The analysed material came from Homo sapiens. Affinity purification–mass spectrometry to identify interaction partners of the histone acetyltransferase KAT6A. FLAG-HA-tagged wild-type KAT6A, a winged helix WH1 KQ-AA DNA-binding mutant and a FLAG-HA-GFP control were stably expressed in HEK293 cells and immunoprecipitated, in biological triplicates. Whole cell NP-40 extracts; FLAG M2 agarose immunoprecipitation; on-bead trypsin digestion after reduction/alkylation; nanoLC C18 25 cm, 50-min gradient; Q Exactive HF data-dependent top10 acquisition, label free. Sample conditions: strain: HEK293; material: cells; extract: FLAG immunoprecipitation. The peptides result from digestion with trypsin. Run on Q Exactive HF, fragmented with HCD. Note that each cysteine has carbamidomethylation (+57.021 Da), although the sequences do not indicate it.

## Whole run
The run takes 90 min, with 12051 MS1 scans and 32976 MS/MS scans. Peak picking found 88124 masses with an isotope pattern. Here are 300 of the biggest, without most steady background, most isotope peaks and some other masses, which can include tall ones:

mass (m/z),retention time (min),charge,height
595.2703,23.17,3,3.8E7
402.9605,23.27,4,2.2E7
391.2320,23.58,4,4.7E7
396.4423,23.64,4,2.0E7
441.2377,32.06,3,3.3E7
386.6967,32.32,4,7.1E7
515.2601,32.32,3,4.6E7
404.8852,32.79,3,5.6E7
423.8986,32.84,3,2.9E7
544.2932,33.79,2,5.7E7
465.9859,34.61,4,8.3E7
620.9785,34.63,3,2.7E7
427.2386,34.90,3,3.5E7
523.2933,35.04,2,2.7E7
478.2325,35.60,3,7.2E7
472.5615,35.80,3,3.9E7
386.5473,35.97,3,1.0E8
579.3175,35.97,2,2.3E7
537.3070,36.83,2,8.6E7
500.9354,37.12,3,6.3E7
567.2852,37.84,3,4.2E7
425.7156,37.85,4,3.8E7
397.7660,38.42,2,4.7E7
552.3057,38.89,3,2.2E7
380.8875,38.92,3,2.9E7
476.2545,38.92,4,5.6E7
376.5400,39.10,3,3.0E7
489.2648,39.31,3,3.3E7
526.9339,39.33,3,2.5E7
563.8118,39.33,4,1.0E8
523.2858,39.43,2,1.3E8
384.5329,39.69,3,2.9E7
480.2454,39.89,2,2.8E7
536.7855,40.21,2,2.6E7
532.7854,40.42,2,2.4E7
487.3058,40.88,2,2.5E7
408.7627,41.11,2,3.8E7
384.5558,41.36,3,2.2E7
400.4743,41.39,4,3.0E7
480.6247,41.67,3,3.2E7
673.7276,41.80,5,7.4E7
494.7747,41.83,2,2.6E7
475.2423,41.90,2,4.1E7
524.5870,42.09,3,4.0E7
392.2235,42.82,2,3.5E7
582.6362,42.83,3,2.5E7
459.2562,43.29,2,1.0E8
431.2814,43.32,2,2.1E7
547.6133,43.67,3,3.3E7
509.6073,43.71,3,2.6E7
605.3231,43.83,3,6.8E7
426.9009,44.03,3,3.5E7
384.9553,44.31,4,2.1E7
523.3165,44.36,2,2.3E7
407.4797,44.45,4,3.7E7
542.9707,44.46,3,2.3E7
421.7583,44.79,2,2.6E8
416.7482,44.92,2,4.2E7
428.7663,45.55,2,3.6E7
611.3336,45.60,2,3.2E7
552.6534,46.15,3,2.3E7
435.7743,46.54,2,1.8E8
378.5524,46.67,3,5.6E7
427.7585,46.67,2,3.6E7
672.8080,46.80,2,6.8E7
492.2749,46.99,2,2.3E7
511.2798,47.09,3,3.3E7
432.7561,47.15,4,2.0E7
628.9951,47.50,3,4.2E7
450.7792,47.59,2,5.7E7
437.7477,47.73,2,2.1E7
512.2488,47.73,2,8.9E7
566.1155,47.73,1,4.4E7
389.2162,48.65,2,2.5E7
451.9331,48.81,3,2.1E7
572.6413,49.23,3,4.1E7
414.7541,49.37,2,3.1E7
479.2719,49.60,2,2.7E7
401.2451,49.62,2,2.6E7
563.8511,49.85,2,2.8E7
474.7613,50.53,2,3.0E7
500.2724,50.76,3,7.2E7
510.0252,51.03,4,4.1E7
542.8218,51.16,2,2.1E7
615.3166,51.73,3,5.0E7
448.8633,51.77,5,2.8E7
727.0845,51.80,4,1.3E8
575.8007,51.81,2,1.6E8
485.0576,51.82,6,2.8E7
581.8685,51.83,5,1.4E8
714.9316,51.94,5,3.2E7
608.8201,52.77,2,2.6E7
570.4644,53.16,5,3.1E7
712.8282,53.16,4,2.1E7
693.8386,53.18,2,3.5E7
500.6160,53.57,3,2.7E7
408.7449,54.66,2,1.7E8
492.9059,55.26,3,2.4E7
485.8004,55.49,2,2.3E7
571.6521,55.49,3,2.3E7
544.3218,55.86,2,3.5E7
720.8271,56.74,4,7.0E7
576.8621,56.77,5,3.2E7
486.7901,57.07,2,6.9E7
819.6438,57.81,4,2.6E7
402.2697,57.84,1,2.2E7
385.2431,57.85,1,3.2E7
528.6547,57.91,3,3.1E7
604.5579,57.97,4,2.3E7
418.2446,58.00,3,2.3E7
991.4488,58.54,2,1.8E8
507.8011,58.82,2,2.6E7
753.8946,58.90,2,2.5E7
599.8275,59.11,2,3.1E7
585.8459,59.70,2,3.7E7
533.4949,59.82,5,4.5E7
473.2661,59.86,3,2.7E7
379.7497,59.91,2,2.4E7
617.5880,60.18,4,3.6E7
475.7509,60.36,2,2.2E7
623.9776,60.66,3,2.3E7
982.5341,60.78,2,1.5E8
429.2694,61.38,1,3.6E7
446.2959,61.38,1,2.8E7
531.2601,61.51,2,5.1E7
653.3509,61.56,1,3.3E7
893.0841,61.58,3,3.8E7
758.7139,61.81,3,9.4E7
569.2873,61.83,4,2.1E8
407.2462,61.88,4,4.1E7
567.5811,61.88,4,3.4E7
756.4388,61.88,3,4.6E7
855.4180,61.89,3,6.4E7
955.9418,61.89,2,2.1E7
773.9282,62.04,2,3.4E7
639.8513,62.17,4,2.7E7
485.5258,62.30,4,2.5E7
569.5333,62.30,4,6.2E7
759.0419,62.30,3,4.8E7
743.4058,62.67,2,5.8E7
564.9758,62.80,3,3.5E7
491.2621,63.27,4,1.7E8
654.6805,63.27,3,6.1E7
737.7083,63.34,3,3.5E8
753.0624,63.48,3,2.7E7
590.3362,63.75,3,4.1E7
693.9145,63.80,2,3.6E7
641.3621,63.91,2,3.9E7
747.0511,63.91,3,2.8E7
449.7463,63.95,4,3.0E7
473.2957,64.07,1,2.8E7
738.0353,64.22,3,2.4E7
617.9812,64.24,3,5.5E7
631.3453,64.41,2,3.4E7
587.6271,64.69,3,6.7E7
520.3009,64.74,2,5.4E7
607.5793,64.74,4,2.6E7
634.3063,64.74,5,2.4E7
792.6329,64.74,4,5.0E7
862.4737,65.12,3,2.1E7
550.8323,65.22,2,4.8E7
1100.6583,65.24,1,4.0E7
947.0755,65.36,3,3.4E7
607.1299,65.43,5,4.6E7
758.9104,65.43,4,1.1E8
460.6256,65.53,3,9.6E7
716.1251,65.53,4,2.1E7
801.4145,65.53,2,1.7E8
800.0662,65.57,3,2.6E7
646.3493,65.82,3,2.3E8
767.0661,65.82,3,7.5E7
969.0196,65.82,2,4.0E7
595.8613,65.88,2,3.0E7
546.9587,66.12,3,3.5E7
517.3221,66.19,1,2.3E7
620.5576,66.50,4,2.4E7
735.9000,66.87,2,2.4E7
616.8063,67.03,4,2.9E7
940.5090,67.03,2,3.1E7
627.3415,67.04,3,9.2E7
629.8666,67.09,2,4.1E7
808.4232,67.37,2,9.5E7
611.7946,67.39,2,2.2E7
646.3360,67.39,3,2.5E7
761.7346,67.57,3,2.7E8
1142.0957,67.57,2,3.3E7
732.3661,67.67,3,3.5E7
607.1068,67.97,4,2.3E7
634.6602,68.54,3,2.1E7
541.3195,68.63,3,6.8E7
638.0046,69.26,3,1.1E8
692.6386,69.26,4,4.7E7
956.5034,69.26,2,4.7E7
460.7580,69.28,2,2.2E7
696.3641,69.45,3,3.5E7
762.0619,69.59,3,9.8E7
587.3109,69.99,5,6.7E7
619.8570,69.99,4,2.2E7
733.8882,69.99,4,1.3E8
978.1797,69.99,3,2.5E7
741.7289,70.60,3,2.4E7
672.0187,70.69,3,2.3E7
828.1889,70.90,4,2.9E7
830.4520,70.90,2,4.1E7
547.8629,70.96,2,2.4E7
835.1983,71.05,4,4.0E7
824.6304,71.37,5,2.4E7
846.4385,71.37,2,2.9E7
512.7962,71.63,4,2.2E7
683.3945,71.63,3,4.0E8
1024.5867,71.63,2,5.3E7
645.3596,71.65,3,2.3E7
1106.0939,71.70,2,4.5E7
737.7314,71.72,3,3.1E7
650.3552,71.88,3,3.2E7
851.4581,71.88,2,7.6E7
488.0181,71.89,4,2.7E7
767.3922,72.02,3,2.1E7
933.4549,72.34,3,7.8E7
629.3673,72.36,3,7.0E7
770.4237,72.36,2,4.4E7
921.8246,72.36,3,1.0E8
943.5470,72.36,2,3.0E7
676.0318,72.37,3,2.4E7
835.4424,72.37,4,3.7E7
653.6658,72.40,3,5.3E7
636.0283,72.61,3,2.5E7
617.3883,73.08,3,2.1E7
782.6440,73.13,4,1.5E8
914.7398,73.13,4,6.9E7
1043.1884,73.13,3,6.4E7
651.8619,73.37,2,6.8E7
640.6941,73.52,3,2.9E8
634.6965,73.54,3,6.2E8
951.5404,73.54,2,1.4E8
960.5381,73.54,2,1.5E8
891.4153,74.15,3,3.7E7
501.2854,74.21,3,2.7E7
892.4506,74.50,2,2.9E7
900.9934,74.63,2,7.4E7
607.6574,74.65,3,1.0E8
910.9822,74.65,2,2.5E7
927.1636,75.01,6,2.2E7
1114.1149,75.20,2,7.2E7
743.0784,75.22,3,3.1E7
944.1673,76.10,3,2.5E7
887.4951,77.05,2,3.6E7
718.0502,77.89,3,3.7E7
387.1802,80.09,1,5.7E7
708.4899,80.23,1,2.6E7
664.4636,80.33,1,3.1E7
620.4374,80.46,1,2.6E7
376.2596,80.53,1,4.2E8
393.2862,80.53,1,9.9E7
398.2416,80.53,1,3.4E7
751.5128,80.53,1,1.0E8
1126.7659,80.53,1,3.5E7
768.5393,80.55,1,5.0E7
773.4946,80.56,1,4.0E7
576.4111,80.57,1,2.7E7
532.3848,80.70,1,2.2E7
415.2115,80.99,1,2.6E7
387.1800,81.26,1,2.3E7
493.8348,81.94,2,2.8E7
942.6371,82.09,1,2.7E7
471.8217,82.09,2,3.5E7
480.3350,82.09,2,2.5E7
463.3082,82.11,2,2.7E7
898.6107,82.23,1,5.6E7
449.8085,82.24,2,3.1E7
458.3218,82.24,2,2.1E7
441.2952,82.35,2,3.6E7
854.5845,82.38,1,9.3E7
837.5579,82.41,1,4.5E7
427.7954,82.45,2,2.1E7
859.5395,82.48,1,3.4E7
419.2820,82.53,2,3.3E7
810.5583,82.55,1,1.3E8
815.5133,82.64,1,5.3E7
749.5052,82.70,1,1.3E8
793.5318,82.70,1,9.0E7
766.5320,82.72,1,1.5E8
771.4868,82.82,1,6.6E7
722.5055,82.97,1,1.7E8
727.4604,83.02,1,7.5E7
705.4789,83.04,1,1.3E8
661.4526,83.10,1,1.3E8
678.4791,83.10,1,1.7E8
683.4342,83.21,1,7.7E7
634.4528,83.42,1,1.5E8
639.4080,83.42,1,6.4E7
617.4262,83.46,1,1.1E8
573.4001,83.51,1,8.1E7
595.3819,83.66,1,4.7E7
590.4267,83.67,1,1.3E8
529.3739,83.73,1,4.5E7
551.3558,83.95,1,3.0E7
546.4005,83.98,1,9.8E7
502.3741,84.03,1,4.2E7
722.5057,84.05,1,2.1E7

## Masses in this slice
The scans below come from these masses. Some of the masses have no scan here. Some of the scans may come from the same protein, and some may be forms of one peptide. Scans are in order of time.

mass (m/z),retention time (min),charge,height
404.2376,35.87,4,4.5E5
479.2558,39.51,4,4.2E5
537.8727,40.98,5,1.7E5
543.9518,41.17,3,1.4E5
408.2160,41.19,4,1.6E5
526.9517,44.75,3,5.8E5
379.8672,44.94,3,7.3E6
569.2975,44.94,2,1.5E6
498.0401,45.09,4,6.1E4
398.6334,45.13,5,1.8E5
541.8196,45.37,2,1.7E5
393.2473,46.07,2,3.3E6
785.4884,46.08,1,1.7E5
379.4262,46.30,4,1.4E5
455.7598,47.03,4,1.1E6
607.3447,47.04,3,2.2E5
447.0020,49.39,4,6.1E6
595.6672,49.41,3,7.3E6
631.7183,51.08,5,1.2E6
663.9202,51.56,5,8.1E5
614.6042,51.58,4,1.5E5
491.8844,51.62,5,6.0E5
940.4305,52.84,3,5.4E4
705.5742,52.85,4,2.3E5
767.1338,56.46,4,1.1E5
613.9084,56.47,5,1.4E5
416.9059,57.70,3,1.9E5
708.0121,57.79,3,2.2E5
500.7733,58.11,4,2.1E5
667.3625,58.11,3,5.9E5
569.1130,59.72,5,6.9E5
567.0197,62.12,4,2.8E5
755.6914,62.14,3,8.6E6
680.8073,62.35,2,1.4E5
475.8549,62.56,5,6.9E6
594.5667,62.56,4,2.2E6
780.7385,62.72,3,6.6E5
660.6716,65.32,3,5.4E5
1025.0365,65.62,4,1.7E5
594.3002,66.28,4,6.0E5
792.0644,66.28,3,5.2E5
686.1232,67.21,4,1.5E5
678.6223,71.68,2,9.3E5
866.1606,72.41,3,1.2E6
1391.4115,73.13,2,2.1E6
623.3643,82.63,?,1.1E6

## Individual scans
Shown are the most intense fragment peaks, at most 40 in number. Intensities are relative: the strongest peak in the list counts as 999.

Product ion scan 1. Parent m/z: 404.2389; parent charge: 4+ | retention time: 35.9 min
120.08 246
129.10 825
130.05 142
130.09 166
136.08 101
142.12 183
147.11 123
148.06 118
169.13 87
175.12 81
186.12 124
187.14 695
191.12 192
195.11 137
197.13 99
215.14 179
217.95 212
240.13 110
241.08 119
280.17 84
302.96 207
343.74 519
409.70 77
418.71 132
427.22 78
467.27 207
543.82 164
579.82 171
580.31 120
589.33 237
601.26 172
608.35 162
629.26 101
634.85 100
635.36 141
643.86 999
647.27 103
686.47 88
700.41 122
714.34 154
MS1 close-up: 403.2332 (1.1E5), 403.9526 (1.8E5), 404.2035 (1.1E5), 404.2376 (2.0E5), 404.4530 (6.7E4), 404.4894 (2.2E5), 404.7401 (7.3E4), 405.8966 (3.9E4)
Labelled peaks: 147.11 is y1 +K, 686.47 is y6, 343.74 is y6++, 543.82 is y9++ +ERD, 608.35 is y10++ +E, 643.86 is y11++ +A, 700.41 is y12++ +I, 467.27 is y12+++, 215.14 is b2 +LT, 129.10 is y1-H2O, 130.09 is y1-NH3, 634.85 is y11-H2O++, 635.36 is y11-NH3++, 197.13 is b2-H2O, 187.14 is a2
Candidate: LTIAEERDKRLAAK, probability 90%
Source protein: Small ribosomal subunit protein eS4, X isoform (RPS4X, P62701) (or a close relative)

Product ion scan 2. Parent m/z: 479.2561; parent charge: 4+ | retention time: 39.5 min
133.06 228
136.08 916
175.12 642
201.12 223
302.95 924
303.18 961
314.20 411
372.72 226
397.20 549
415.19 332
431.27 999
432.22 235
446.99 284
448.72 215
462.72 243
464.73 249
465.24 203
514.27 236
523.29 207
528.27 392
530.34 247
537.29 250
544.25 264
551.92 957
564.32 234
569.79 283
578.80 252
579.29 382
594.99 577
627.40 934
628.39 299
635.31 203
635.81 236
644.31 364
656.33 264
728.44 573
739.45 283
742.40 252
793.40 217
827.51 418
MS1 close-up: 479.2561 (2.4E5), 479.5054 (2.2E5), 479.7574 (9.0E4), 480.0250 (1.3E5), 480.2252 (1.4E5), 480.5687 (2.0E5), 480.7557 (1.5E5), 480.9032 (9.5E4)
Labelled peaks: 175.12 is y1 +R, 303.18 is y3 +AG, 431.27 is y4 +K, 530.34 is y5 +V, 314.20 is y6++ +P, 728.44 is y7 +T, 827.51 is y8 +V, 564.32 is y10++ +HY, 742.40 is y14++, 594.99 is y18+++, 462.72 is b10++, 544.25 is b11++ +Y, 644.31 is b13++ +VT, 635.31 is b13-H2O++, 201.12 is internal VT, 136.08 is Y immonium, 635.81 is b13-H2O++ iso1
Candidate: MGGGKGAIDHYVTPVKAGR, probability 99%
Source protein: Large ribosomal subunit protein uL16m (MRPL16, Q9NX20)

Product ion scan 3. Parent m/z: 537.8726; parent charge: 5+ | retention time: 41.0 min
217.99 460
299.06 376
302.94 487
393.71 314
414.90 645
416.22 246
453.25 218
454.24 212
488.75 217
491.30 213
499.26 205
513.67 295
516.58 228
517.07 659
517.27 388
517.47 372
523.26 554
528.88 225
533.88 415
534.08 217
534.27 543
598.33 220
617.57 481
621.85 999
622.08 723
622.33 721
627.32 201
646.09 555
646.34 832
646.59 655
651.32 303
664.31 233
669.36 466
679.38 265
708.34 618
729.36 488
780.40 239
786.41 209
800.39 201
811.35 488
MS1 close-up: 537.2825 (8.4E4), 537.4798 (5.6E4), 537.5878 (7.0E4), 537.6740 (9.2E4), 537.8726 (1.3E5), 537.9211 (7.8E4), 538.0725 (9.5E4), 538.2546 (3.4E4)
Labelled peaks: 416.22 is y4, 491.30 is y9++, 621.85 is y12++ +GGF, 414.90 is y12+++, 679.38 is y13++ +N[+0.9840], 453.25 is y13+++, 780.40 is y15++ +SD, 729.36 is y21+++, 499.26 is b5, 598.33 is b6 +V, 669.36 is b7 +A, 454.24 is b9++ +HT, 664.31 is b13++, 488.75 is b10-H2O++
Candidate: RAPSSVAHTSMSDN[+0.9840]GGFKRPLAPSGR isolated at M+1, probability 85% or anything else, probability 15%
Source protein: U5 small nuclear ribonucleoprotein TSSC4 (TSSC4, Q9Y5U2)

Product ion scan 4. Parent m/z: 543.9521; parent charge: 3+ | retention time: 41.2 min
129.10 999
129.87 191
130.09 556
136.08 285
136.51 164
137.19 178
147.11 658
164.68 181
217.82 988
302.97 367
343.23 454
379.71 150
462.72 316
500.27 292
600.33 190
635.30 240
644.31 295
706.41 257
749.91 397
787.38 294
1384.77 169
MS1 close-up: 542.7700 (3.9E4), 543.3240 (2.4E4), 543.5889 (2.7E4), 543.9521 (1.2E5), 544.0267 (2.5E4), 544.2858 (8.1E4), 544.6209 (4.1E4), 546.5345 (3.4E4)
Compared with scan 2, the neutral mass is about 284.16 Da lighter. Recurring here: that scan's b10++ and b13++. Moved by the same mass, divided by the ion's charge: scan 2's y4 to 147.11 (y1 here), y14++ to 600.33 (y11++ here), y18+++ to 500.27 (y15+++ here).
Labelled peaks: 147.11 is y1 +K, 343.23 is y3 +PV, 706.41 is y6 +YVT, 600.33 is y11++, 1384.77 is y13 +GK, 749.91 is y15++ +GG, 500.27 is y15+++, 787.38 is b9, 462.72 is b10++ +H, 644.31 is b13++ +YVT, 129.10 is y1-H2O, 130.09 is y1-NH3, 635.30 is b13-H2O++, 136.08 is Y immonium
Candidate: MGGGKGAIDHYVTPVK, probability 90%
Source protein: Large ribosomal subunit protein uL16m (MRPL16, Q9NX20)

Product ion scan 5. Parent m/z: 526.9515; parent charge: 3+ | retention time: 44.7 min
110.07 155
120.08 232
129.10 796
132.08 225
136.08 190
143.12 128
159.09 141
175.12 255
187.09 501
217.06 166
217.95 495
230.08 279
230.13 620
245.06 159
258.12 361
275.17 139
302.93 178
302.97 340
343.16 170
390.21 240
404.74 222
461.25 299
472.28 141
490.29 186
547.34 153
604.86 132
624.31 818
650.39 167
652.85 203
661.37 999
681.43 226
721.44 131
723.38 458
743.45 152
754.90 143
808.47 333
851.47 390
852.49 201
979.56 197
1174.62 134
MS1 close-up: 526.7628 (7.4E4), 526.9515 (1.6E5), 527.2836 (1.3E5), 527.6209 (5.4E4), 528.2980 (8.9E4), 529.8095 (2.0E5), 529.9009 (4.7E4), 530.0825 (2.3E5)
Labelled peaks: 175.12 is y1 +R, 390.21 is y3 +SQ, 461.25 is y4 +A, 624.31 is y5 +Y, 723.38 is y6 +V, 851.47 is y7 +K, 979.56 is y8 +K, 490.29 is y8++, 661.37 is y11++ +NDI, 258.12 is b2 +AW, 652.85 is y11-NH3++, 230.13 is a2, 230.08 is internal ND, 343.16 is internal NDI, 136.08 is Y immonium, 159.09 is W immonium
Candidate: AWNDIKKVYASQR, probability 99%
Source protein: Large ribosomal subunit protein uL4 (RPL4, P36578)

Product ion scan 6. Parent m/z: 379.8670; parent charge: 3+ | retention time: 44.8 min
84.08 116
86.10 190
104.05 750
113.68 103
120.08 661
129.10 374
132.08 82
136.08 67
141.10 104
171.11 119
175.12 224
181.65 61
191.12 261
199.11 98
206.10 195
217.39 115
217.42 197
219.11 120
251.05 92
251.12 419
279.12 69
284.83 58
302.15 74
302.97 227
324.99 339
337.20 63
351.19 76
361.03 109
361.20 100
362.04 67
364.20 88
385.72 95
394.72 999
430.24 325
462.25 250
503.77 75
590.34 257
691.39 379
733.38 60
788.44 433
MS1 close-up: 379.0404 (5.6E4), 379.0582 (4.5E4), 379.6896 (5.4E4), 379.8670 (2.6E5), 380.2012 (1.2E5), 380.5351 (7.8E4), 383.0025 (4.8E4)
Labelled peaks: 175.12 is y1 +R, 361.20 is y2 +W, 462.25 is y3 +T, 590.34 is y4 +K, 691.39 is y5 +T, 788.44 is y6 +P, 394.72 is y6++, 430.24 is y7++ +A, 503.77 is y8++ +F, 279.12 is b2 +MF, 337.20 is y5-H2O++, 385.72 is y6-H2O++, 251.12 is a2, 171.11 is internal PT-CO, 191.12 is internal FA-CO, 199.11 is internal PT, 219.11 is internal FA, 84.08 is K-NH3 immonium, 104.05 is M immonium, 120.08 is F immonium
Candidate: MFAPTKTWR, probability 99%
Source protein: Large ribosomal subunit protein uL4 (RPL4, P36578)

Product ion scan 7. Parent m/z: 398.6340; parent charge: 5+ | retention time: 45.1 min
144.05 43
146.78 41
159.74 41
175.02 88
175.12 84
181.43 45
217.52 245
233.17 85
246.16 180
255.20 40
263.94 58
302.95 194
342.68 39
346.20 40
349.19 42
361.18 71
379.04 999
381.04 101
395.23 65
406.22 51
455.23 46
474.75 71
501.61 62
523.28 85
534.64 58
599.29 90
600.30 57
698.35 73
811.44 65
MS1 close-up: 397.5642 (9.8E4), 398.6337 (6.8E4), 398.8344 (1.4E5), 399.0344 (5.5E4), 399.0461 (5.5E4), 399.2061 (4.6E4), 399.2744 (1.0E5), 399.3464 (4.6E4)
Labelled peaks: 175.12 is y1 +R, 246.16 is y2 +A, 361.18 is y3 +D, 599.29 is y5 +TH, 698.35 is y6 +V, 811.44 is y7 +L, 406.22 is y7++, 474.75 is y8++ +H, 523.28 is y9++ +P, 349.19 is y9+++, 395.23 is precursor-NH3^5
Candidate: KIFVGTKGIPHLVTHDAR, probability 90%
Source protein: Small ribosomal subunit protein eS4, X isoform (RPS4X, P62701)

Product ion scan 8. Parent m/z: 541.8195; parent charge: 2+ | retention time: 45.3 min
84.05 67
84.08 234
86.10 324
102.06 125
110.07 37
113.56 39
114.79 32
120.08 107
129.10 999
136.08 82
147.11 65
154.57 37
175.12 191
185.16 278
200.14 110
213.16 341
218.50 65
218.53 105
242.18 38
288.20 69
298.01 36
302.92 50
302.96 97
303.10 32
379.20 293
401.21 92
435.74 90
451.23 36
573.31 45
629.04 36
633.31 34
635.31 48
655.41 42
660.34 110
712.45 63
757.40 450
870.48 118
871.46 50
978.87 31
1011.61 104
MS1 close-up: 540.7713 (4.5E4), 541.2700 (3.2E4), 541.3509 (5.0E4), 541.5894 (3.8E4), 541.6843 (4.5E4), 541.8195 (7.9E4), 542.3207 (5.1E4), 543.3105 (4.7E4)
Labelled peaks: 175.12 is y1 +R, 573.31 is y5, 660.34 is y6 +S, 757.40 is y7 +P, 379.20 is y7++, 870.48 is y8 +L, 435.74 is y8++, 213.16 is b2 +LV, 185.16 is a2, 84.05 is Q-NH3 immonium, 86.10 is L/I immonium
Candidate: LVLPSQAQAR, probability 99%
Source protein: E1A-binding protein p400 (EP400, Q96L91)

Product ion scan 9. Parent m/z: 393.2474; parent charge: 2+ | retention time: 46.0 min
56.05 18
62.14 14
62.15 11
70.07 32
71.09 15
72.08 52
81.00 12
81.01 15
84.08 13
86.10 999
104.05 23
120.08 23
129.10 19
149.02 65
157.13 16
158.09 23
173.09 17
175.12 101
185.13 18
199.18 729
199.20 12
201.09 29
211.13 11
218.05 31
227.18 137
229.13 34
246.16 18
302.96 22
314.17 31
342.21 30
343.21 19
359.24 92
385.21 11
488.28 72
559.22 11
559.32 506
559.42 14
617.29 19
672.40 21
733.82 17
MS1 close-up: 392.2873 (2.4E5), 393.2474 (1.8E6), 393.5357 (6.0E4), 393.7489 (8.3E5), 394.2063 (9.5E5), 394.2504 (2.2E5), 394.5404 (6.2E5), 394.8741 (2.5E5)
Labelled peaks: 175.12 is y1 +R, 246.16 is y2 +A, 359.24 is y3 +L, 488.28 is y4 +E, 559.32 is y5 +A, 672.40 is y6 +I, 227.18 is b2 +LI, 158.09 is y1-NH3, 229.13 is y2-NH3, 342.21 is y3-NH3, 199.18 is a2, 157.13 is internal IA-CO, 173.09 is internal AE-CO, 185.13 is internal IA, 201.09 is internal AE, 314.17 is internal IAE, 385.21 is internal AELA, 86.10 is L/I immonium
Candidate: LIAELAR, probability 98%
Source protein: Small ribosomal subunit protein mS34 (MRPS34, P82930) (or a close relative)

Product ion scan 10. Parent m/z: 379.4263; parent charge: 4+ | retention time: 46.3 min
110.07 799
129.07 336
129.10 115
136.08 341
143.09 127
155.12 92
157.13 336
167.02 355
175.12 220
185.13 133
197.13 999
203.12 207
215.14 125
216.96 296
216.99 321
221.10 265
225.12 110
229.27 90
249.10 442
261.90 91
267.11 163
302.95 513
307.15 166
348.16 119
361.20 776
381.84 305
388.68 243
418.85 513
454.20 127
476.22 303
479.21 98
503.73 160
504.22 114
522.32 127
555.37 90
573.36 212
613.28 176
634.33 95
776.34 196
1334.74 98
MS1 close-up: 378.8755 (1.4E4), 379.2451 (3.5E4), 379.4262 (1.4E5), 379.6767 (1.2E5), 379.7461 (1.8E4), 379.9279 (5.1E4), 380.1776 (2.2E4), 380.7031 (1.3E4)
Labelled peaks: 175.12 is y1 +R, 361.20 is y2 +W, 476.22 is y3 +D, 613.28 is y4 +H, 307.15 is y4++, 776.34 is y5 +Y, 388.68 is y5++, 454.20 is y6++ +M, 503.73 is y7++ +V, 381.84 is y8+++ +H, 225.12 is b2-H2O, 215.14 is a2, 110.07 is H immonium, 136.08 is Y immonium
Candidate: EIEHVMYHDWR, probability 99%
Source protein: Small ribosomal subunit protein mS34 (MRPS34, P82930)

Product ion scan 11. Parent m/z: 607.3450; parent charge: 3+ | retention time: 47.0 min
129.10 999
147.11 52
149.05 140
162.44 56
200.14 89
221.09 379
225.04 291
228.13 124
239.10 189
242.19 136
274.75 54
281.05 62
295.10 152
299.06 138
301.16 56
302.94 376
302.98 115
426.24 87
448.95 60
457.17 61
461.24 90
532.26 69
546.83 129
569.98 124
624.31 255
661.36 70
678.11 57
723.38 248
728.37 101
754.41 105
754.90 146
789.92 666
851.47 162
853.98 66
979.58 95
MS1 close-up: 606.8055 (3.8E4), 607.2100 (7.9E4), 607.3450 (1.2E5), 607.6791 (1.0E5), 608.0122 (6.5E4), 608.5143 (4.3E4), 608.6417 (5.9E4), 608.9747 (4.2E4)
Compared with scan 5, this peptide measures about 241.18 Da heavier. Recurring here: that scan's y4, y5, y6, y7, y8 and y11++.
Labelled peaks: 461.24 is y4, 624.31 is y5 +Y, 723.38 is y6 +V, 851.47 is y7 +K, 426.24 is y7++, 979.58 is y8 +K, 546.83 is y9++ +I, 661.36 is y11++ +ND, 754.41 is y12++ +W, 789.92 is y13++ +A, 853.98 is y14++ +K, 242.19 is b2 +LK, 728.37 is b6, 754.90 is y12++ iso1
Candidate: LKAWNDIKKVYASQR, probability 99%
Source protein: Large ribosomal subunit protein uL4 (RPL4, P36578)

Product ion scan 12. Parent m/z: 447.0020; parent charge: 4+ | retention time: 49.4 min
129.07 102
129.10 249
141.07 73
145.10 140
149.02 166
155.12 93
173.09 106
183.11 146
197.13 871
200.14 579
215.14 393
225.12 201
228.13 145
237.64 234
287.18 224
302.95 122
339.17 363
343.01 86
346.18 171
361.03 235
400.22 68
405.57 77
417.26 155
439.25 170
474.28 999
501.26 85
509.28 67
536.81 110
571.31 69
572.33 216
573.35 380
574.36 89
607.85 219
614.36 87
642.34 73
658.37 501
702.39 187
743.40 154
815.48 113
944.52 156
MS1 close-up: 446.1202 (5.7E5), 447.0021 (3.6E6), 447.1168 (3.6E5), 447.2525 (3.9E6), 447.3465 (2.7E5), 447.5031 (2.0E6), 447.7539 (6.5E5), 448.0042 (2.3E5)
Labelled peaks: 417.26 is y4, 474.28 is y5 +G, 237.64 is y5++, 573.35 is y6 +V, 287.18 is y6++, 702.39 is y7 +E, 815.48 is y8 +I, 944.52 is y9 +E, 536.81 is y10++ +K, 572.33 is y11++ +A, 607.85 is y12++ +A, 405.57 is y12+++, 658.37 is y13++ +T, 439.25 is y13+++, 571.31 is b5, 642.34 is b6 +A, 129.10 is y1-H2O, 225.12 is b2-H2O, 339.17 is b3-H2O, 215.14 is a2, 614.36 is a6, 145.10 is internal TA-CO, 173.09 is internal TA, 200.14 is internal AK, 228.13 is internal LN, 400.22 is internal NITA
Candidate: ELNITAAKEIEVGGGRK, probability 99%
Source protein: Small ribosomal subunit protein eS7 (RPS7, P62081)

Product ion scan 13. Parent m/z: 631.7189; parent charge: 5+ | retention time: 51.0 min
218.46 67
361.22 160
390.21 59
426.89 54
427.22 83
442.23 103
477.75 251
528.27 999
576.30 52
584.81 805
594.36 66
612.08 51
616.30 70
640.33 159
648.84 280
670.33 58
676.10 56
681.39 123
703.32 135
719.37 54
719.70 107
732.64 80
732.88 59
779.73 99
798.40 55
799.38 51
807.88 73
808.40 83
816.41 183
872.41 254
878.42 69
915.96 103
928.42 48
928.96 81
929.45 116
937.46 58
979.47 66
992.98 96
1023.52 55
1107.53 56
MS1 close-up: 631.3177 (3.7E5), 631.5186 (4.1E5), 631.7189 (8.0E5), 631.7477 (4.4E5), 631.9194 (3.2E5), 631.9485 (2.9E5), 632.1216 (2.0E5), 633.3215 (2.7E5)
Labelled peaks: nothing assigned
Candidate: unidentified

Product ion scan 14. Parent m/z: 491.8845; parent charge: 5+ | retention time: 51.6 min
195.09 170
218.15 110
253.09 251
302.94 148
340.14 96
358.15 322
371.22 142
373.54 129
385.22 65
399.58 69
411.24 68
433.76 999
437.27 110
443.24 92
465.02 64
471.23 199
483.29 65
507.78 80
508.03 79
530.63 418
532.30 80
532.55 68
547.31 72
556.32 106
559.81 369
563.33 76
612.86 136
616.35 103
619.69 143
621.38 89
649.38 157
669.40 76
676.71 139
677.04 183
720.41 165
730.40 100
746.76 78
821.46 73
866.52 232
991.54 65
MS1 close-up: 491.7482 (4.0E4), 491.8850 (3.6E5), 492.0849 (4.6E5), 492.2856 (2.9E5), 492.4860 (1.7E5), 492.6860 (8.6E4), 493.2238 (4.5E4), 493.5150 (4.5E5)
Labelled peaks: 218.15 is y2 +AK, 866.52 is y9, 433.76 is y9++, 559.81 is y11++ +HD, 373.54 is y11+++, 616.35 is y12++ +I, 411.24 is y12+++, 730.40 is y14++ +DI, 619.69 is y18+++, 195.09 is b2 +HG, 358.15 is b3 +Y, 471.23 is b4 +I, 385.22 is b7++ +KGI, 556.32 is b10++ +VKD, 612.86 is b11++ +I, 669.40 is b12++ +I, 530.63 is b14+++ +HD, 676.71 is b19+++, 746.76 is b21+++ +PL, 340.14 is b3-H2O, 547.31 is b10-H2O++, 443.24 is a4, 253.09 is internal HD
Candidate: HGYIKGIVKDIIHDPGRGAPLAK, probability 99%
Source protein: Large ribosomal subunit protein uL2 (RPL8, P62917)

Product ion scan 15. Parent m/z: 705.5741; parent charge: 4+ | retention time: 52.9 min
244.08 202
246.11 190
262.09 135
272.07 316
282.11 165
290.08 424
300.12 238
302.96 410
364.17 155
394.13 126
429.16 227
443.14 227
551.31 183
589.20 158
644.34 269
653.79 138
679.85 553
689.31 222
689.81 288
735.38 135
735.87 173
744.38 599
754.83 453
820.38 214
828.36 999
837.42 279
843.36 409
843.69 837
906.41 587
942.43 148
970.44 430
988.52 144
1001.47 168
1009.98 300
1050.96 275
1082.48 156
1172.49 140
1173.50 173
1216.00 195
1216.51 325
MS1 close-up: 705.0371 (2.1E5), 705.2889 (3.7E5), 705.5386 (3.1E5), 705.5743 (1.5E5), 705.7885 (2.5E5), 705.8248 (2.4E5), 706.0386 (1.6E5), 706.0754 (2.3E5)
Labelled peaks: 988.52 is y8, 551.31 is y9++ +L, 644.34 is y11++ +AD, 679.85 is y12++ +A, 744.38 is y13++ +E, 837.42 is y14++ +W, 1009.98 is y18++, 246.11 is b3 +SAS, 735.38 is y13-H2O++, 1001.47 is y18-NH3++, 282.11 is internal SPD-H2O, 300.12 is internal SPD, 443.14 is internal PDDD, 735.87 is y13-H2O++ iso1
Candidate: SASPDDDLGSSNWEAADLGNEERKQK, probability 90%
Source protein: Small acidic protein (SMAP, O00193)
Another precursor seems to contribute: ECPSDECGAGVFMASHFDRHYCGK, 4+, precursor 705.04. Ions: 290.08 is b2, 364.17 is y3, 589.20 is b5, 820.38 is y6, 1082.48 is y8

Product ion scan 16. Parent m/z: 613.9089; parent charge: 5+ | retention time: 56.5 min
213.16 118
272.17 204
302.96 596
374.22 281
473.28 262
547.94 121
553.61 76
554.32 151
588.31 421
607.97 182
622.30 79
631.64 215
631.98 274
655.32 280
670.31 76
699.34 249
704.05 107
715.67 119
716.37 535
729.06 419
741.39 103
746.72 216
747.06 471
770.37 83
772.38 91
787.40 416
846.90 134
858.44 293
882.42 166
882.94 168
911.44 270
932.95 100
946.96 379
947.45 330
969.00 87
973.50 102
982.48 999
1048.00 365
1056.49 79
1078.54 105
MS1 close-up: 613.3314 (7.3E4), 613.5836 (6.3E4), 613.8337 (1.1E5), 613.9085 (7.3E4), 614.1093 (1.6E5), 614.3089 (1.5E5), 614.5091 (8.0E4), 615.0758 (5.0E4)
Labelled peaks: 374.22 is y3 +AQR, 473.28 is y4 +V, 588.31 is y5 +D, 716.37 is y6 +Q, 787.40 is y7 +A, 858.44 is y8 +A, 553.61 is b16+++, 911.44 is b17++ +Y, 607.97 is b17+++, 946.96 is b18++ +A, 631.64 is b18+++, 982.48 is b19++ +A, 655.32 is b19+++, 1048.00 is b20++ +M, 699.34 is y6-NH3, 770.37 is y7-NH3, 772.38 is b15-H2O++, 631.98 is b18+++ iso1
Candidate: VTGGMKVKADRDESSPYAAMLAAQDVAQR, probability 90%
Source protein: Small ribosomal subunit protein uS11 (RPS14, P62263)

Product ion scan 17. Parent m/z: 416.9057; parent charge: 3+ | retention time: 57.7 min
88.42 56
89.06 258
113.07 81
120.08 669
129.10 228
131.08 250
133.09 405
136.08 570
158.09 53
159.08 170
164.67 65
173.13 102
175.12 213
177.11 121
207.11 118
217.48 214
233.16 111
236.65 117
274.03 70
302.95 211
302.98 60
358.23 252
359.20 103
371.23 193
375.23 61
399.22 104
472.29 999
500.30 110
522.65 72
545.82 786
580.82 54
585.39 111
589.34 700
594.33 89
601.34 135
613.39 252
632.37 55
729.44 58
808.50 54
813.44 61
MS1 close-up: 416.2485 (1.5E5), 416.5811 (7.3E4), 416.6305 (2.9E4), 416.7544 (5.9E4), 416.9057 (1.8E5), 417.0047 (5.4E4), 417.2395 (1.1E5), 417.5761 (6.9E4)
Labelled peaks: 175.12 is y1 +R, 358.23 is y6++, 472.29 is y8++ +LD, 545.82 is y9++ +F, 589.34 is y10++ +S, 159.08 is b2 +AS, 158.09 is y1-NH3, 580.82 is y10-NH3++, 131.08 is a2, 120.08 is F immonium
Candidate: ASFLDRVALTR, probability 99%
Source protein: Zinc finger protein 629 (ZNF629, Q9UEG4)

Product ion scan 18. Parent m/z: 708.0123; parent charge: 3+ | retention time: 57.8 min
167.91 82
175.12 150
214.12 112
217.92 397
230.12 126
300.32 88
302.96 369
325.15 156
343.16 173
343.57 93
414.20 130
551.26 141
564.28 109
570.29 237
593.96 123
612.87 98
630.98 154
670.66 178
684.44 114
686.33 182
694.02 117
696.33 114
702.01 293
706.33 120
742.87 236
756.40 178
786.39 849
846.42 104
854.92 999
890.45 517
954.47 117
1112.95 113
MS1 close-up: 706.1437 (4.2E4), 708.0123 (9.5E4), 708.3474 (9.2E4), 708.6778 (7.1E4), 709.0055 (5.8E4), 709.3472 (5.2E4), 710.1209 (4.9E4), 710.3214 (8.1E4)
Labelled peaks: 175.12 is y1 +R, 686.33 is y11++, 742.87 is y12++ +L, 786.39 is y13++ +S, 854.92 is y14++ +H, 890.45 is y15++ +A, 593.96 is y15+++, 954.47 is y16++ +Q, 343.16 is b3 +[+42.0106]-ATQ, 414.20 is b4 +A, 551.26 is b5 +H, 846.42 is y14-NH3++, 325.15 is b3-H2O, 702.01 is precursor-H2O+++, 230.12 is internal TQ
Candidate: [+42.0106]-ATQAHSLSYAGCNFLRQR, probability 90%
Source protein: RNA 3'-terminal phosphate cyclase-like protein (RCL1, Q9Y2P8)

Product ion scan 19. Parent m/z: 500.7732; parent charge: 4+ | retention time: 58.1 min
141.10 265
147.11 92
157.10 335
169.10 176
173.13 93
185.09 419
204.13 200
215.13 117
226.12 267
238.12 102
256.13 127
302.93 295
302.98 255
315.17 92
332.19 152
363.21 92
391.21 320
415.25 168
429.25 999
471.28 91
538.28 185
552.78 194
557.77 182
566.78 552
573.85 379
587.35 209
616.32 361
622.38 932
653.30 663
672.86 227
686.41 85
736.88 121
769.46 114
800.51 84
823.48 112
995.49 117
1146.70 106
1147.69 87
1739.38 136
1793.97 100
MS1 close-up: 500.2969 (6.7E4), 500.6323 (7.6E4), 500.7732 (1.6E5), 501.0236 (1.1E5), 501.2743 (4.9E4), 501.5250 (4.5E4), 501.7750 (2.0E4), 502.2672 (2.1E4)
Labelled peaks: 147.11 is y1 +K, 204.13 is y2 +G, 332.19 is y3 +Q, 429.25 is y4 +P, 215.13 is y4++, 769.46 is y7 +IQV, 391.21 is b3 +RAY, 538.28 is b4 +F, 653.30 is b5 +D, 995.49 is b8 +LQT, 566.78 is b9++ +H, 616.32 is b10++ +V, 672.86 is b11++ +I, 736.88 is b12++ +Q, 315.17 is y3-NH3, 557.77 is b9-H2O++, 363.21 is a3, 226.12 is internal PQ
Candidate: RAYFDLQTHVIQVPQGK, probability 99%
Source protein: PHD finger protein 10 (PHF10, Q8WUB8)

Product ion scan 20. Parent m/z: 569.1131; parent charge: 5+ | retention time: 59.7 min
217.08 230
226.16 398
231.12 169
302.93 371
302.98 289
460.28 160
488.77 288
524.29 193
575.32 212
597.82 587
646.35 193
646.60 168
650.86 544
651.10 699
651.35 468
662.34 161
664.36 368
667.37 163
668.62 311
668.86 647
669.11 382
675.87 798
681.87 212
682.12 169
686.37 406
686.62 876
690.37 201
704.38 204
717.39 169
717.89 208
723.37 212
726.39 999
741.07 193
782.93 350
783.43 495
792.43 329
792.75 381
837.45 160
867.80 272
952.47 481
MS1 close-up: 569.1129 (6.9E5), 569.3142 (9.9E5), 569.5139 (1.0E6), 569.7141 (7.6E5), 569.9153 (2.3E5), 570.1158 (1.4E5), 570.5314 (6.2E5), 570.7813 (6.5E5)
Labelled peaks: 723.37 is y7, 488.77 is y9++ +PR, 524.29 is y10++ +A, 597.82 is y11++ +F, 675.87 is y13++ +GV, 726.39 is y14++ +T, 782.93 is y15++ +L, 792.43 is y21+++, 717.39 is y14-H2O++, 717.89 is y14-H2O++ iso1, 783.43 is y15++ iso1
Candidate: VAAPKHWMLDKLTGVFAPRPSTGPHK, probability 90%
Source protein: Small ribosomal subunit protein eS4, X isoform (RPS4X, P62701) (or a close relative)

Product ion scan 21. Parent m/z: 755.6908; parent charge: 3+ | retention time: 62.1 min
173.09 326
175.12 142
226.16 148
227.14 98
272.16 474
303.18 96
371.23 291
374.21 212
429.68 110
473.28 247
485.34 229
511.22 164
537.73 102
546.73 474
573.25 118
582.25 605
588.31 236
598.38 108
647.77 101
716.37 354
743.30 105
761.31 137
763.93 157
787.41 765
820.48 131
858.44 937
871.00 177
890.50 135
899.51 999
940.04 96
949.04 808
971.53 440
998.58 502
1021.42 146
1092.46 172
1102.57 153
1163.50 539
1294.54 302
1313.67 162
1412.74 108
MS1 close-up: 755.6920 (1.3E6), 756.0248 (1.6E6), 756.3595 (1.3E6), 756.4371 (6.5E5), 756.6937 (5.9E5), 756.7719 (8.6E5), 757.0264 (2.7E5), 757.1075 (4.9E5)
Compared with scan 16, the neutral mass is about 800.46 Da lighter. The peaks in common include that scan's y3, y4, y5, y6, y7 and y8. Shifted by that mass, divided by the ion's charge: that scan's b17++ to 511.22 (b9++ here), b18++ to 546.73 (b10++ here), b19++ to 582.25 (b11++ here), b20++ to 647.77 (b12++ here).
Labelled peaks: 175.12 is y1 +R, 303.18 is y2 +Q, 374.21 is y3 +A, 473.28 is y4 +V, 588.31 is y5 +D, 716.37 is y6 +Q, 787.41 is y7 +A, 858.44 is y8 +A, 971.53 is y9 +L, 1102.57 is y10 +M, 761.31 is b7, 429.68 is b8++ +P, 1021.42 is b9 +Y, 511.22 is b9++, 1092.46 is b10 +A, 546.73 is b10++, 1163.50 is b11 +A, 582.25 is b11++, 1294.54 is b12 +M, 647.77 is b12++, 743.30 is b7-H2O, 537.73 is b10-H2O++, 573.25 is b11-H2O++
Candidate: ADRDESSPYAAMLAAQDVAQR, probability 99%
Source protein: Small ribosomal subunit protein uS11 (RPS14, P62263)

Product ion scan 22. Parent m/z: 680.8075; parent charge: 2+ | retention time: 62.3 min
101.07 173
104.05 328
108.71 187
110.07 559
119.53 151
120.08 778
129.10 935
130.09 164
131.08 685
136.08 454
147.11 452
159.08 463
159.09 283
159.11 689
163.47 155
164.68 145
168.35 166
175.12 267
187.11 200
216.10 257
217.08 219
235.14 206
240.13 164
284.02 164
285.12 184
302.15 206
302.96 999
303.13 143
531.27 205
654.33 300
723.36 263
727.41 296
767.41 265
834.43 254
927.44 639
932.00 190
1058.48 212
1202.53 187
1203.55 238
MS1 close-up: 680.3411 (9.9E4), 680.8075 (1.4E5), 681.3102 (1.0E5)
Labelled peaks: 147.11 is y1 +K, 654.33 is y5, 767.41 is y6 +I, 927.44 is y7 +C, 1058.48 is y8 +M, 1202.53 is y10 +GS, 159.08 is b2 +SA, 216.10 is b3 +G, 303.13 is b4 +S, 129.10 is y1-H2O, 130.09 is y1-NH3, 285.12 is b4-H2O, 131.08 is a2, 101.07 is Q immonium, 104.05 is M immonium, 120.08 is F immonium
Candidate: SAGSMCITQFMK, probability 99%
Source protein: Chromatin assembly factor 1 subunit A (CHAF1A, Q13111)

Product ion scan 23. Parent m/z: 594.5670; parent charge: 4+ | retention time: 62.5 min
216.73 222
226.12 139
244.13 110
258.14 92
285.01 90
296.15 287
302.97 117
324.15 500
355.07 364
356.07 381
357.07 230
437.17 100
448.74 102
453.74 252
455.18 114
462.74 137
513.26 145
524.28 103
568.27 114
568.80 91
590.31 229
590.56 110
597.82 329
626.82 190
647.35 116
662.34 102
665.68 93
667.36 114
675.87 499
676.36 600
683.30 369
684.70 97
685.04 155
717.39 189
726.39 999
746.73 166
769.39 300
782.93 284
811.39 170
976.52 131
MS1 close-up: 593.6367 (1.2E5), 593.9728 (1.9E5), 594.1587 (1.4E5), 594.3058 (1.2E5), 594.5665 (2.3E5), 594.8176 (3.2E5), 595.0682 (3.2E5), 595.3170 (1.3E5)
Against scan 20, the neutral mass is about 466.29 Da lighter. Shared peaks include scan 20's y10++, y11++, y13++, y14++ and y15++.
Labelled peaks: 976.52 is y9, 524.28 is y10++ +A, 597.82 is y11++ +F, 647.35 is y12++ +V, 675.87 is y13++ +G, 726.39 is y14++ +T, 782.93 is y15++ +L, 684.70 is y19+++, 746.73 is y20+++ +W, 324.15 is b2 +HW, 455.18 is b3 +M, 568.27 is b4 +L, 683.30 is b5 +D, 811.39 is b6 +K, 462.74 is b7++ +L, 513.26 is b8++ +T, 665.68 is b18+++, 667.36 is y13-NH3++, 717.39 is y14-H2O++, 437.17 is b3-H2O, 453.74 is b7-H2O++, 296.15 is a2, 590.31 is precursor-NH3++++, 244.13 is internal DK, 258.14 is internal TGV, 590.56 is precursor-NH3++++ iso1, 676.36 is y13++ iso1, 685.04 is y19+++ iso1
Candidate: HWMLDKLTGVFAPRPSTGPHK, probability 99%
Source protein: Small ribosomal subunit protein eS4, X isoform (RPS4X, P62701) (or a close relative)

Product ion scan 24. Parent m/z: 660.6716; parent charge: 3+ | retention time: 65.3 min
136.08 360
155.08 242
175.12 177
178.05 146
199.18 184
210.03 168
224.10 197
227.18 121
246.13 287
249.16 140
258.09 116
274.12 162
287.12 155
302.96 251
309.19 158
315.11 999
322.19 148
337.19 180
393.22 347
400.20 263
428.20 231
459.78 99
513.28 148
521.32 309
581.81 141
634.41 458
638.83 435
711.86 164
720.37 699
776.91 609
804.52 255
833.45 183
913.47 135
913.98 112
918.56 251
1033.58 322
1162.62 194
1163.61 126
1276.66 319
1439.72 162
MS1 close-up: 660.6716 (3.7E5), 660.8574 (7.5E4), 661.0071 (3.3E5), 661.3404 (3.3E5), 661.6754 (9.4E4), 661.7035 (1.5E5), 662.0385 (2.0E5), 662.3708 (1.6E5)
Labelled peaks: 175.12 is y1 +R, 322.19 is y2 +F, 393.22 is y3 +A, 521.32 is y4 +K, 634.41 is y5 +I, 804.52 is y7 +GI, 918.56 is y8 +N, 459.78 is y8++, 1033.58 is y9 +D, 1162.62 is y10 +E, 581.81 is y10++, 1276.66 is y11 +N, 638.83 is y11++, 1439.72 is y12 +Y, 720.37 is y12++, 776.91 is y13++ +I, 833.45 is y14++ +I, 913.47 is y15++ +C, 155.08 is b2 +GP, 315.11 is b3 +C, 428.20 is b4 +I, 309.19 is y5-NH3++, 711.86 is y12-NH3++, 287.12 is a3, 400.20 is a4, 199.18 is internal II-CO, 227.18 is internal II, 246.13 is internal CI-CO, 258.09 is internal PC, 274.12 is internal CI, 136.08 is Y immonium
Candidate: GPCIIYNEDNGIIKAFR, probability 99%
Source protein: Large ribosomal subunit protein uL4 (RPL4, P36578)

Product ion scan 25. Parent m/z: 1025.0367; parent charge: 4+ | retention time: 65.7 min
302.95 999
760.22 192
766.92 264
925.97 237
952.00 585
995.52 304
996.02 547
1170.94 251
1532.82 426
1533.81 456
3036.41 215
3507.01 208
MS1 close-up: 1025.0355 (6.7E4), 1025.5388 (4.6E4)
Labelled peaks: 1532.82 is y14, 766.92 is y14++, 952.00 is y18++, 995.52 is y19++ +S, 925.97 is b15++, 996.02 is y19++ iso1, 1533.81 is y14 iso1
Candidate: ALQQEQEIEQRLQQQAALSPTTAPAVSSVSKQETIMR isolated at M+2, probability 60% or anything else, probability 40%
Source protein: Transcriptional repressor p66-beta (GATAD2B, Q8WXI9), if the peptide is right

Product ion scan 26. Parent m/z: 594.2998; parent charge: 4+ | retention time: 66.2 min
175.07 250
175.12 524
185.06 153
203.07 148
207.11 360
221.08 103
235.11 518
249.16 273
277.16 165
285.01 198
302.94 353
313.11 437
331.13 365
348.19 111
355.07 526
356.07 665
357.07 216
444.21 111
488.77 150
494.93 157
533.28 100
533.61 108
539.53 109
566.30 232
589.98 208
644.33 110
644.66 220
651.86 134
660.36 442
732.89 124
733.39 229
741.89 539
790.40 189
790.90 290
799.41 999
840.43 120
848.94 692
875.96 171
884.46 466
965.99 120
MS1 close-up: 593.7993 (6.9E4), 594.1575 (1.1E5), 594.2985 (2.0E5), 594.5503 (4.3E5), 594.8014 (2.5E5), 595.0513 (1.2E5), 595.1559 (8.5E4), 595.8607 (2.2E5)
Labelled peaks: 175.12 is y1 +R, 488.77 is y8++, 660.36 is y11++ +ETL, 741.89 is y12++ +Y, 494.93 is y12+++, 799.41 is y13++ +D, 533.28 is y13+++, 848.94 is y14++ +V, 566.30 is y14+++, 884.46 is y15++ +A, 589.98 is y15+++, 965.99 is y16++ +Y, 644.33 is y16+++, 203.07 is b2 +DS, 331.13 is b3 +Q, 444.21 is b4 +L, 651.86 is y11-NH3++, 732.89 is y12-H2O++, 733.39 is y12-NH3++, 790.40 is y13-H2O++, 790.90 is y13-NH3++, 840.43 is y14-NH3++, 185.06 is b2-H2O, 313.11 is b3-H2O, 175.07 is a2, 207.11 is internal YA-CO, 235.11 is internal YA, 249.16 is internal LY-CO, 277.16 is internal LY, 348.19 is internal LYA, 533.61 is y13+++ iso1, 644.66 is y16+++ iso1
Candidate: DSQLYAVDYETLTRPFSGRR, probability 99%
Source protein: Small ribosomal subunit protein mS34 (MRPS34, P82930)

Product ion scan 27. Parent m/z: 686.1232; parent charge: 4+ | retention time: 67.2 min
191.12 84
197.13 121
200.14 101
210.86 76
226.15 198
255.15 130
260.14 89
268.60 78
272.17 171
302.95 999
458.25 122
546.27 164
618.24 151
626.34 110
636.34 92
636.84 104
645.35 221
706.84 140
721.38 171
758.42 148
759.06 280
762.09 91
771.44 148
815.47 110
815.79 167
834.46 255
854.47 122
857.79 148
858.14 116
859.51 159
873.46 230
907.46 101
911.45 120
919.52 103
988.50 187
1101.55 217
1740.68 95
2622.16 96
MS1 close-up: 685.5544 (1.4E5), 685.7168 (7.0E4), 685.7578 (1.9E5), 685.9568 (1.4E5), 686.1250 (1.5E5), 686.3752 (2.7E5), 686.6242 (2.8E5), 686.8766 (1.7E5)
Labelled peaks: 546.27 is y4, 645.35 is y5 +V, 758.42 is y6 +L, 873.46 is y7 +D, 988.50 is y8 +D, 1101.55 is y9 +L, 759.06 is y20+++, 857.79 is y23+++ +APK, 721.38 is b14++
Candidate: AVAPKPSSRGEYVVAKLDDLVNWAR, probability 90%
Source protein: NADH dehydrogenase [ubiquinone] iron-sulfur protein 7, mitochondrial (NDUFS7, O75251)

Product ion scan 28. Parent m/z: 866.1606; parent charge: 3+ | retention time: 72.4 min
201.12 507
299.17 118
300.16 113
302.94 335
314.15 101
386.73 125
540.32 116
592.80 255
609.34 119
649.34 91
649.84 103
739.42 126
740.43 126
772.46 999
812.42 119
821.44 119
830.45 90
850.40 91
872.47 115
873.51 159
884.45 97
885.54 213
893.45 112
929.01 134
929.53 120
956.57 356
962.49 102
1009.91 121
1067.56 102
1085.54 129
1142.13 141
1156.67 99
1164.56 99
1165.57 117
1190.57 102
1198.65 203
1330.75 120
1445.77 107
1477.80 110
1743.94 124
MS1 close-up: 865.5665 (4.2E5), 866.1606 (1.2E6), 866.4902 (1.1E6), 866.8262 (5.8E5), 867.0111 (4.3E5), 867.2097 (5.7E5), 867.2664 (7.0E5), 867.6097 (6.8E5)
Labelled peaks: 772.46 is y7, 386.73 is y7++, 885.54 is y8 +L, 956.57 is y9 +A, 1156.67 is y11 +SL, 1330.75 is y13 +SS, 1445.77 is y14 +D, 1743.94 is y17 +GQL, 872.47 is y17++, 929.01 is y18++ +L, 1142.13 is y22++, 1198.65 is y23++ +L, 201.12 is b2 +TV, 740.43 is b7, 609.34 is b6-H2O, 299.17 is internal LGQ, 314.15 is internal GQQ
Candidate: TVLGQQILGQLDSSSLALPSEAKLK, probability 90%
Source protein: Plakophilin-2 (PKP2, Q99959)

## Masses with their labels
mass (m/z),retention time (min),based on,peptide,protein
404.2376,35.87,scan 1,LTIAEERDKRLAAK,RPS4X (or a close relative)
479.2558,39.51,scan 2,MGGGKGAIDHYVTPVKAGR,MRPL16
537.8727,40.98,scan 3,RAPSSVAHTSMSDN[+0.9840]GGFKRPLAPSGR isolated at M+1,TSSC4
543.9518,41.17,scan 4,MGGGKGAIDHYVTPVK,MRPL16
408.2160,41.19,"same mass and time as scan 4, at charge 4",MGGGKGAIDHYVTPVK,MRPL16
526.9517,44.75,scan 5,AWNDIKKVYASQR,RPL4
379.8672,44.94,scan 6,MFAPTKTWR,RPL4
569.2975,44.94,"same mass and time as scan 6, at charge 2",MFAPTKTWR,RPL4
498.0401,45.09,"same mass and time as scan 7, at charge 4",KIFVGTKGIPHLVTHDAR,RPS4X
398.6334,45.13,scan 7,KIFVGTKGIPHLVTHDAR,RPS4X
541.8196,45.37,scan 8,LVLPSQAQAR,EP400
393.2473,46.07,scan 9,LIAELAR,MRPS34 (or a close relative)
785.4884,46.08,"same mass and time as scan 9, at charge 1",LIAELAR,MRPS34 (or a close relative)
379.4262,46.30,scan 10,EIEHVMYHDWR,MRPS34
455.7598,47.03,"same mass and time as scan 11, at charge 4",LKAWNDIKKVYASQR,RPL4
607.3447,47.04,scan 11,LKAWNDIKKVYASQR,RPL4
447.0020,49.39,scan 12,ELNITAAKEIEVGGGRK,RPS7
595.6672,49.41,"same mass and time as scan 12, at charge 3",ELNITAAKEIEVGGGRK,RPS7
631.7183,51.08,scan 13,unlabelled,-
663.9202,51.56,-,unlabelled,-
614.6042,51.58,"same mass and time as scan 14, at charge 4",HGYIKGIVKDIIHDPGRGAPLAK,RPL8
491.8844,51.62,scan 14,HGYIKGIVKDIIHDPGRGAPLAK,RPL8
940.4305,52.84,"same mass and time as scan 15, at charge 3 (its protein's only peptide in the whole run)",SASPDDDLGSSNWEAADLGNEERKQK,SMAP (rests on one peptide)
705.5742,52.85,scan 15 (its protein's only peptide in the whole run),SASPDDDLGSSNWEAADLGNEERKQK,SMAP (rests on one peptide)
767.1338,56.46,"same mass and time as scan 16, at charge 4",VTGGMKVKADRDESSPYAAMLAAQDVAQR,RPS14
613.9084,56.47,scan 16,VTGGMKVKADRDESSPYAAMLAAQDVAQR,RPS14
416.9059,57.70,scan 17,ASFLDRVALTR,ZNF629
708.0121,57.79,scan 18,[+42.0106]-ATQAHSLSYAGCNFLRQR,RCL1
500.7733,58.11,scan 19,RAYFDLQTHVIQVPQGK,PHF10
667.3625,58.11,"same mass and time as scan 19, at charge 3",RAYFDLQTHVIQVPQGK,PHF10
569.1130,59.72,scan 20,VAAPKHWMLDKLTGVFAPRPSTGPHK,RPS4X (or a close relative)
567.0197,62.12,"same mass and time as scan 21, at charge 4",ADRDESSPYAAMLAAQDVAQR,RPS14
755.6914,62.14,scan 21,ADRDESSPYAAMLAAQDVAQR,RPS14
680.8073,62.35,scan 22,SAGSMCITQFMK,CHAF1A
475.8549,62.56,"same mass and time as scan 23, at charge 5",HWMLDKLTGVFAPRPSTGPHK,RPS4X (or a close relative)
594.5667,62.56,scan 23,HWMLDKLTGVFAPRPSTGPHK,RPS4X (or a close relative)
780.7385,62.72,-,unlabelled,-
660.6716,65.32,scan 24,GPCIIYNEDNGIIKAFR,RPL4
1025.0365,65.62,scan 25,ALQQEQEIEQRLQQQAALSPTTAPAVSSVSKQETIMR isolated at M+2 (uncertain),"GATAD2B, if the peptide is right"
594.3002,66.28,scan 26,DSQLYAVDYETLTRPFSGRR,MRPS34
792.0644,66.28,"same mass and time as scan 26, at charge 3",DSQLYAVDYETLTRPFSGRR,MRPS34
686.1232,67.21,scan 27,AVAPKPSSRGEYVVAKLDDLVNWAR,NDUFS7
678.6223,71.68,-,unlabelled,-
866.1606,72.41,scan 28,TVLGQQILGQLDSSSLALPSEAKLK,PKP2
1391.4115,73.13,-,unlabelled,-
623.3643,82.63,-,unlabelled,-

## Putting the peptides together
- Scans 1, 7, 20 and 23: 4 peptides of Small ribosomal subunit protein eS4, X isoform (RPS4X, P62701). These scans cover residues 12-37, 128-145 and 246-259 of its 263 residues. 3 of the peptides could also come from a close relative.
- Scans 2 and 4: 2 peptides of Large ribosomal subunit protein uL16m (MRPL16, Q9NX20). These scans cover residues 140-158 of its 251 residues.
- Scans 5, 6, 11 and 24: 4 peptides of Large ribosomal subunit protein uL4 (RPL4, P36578). These scans cover residues 101-109, 174-188 and 206-222 of its 427 residues.
- Scans 9, 10 and 26: 3 peptides of Small ribosomal subunit protein mS34 (MRPS34, P82930). These scans cover residues 10-16, 30-49 and 130-140 of its 218 residues. 1 of the peptides could also come from a close relative.
- Scans 16 and 21: 2 peptides of Small ribosomal subunit protein uS11 (RPS14, P62263). These scans cover residues 56-84 of its 151 residues.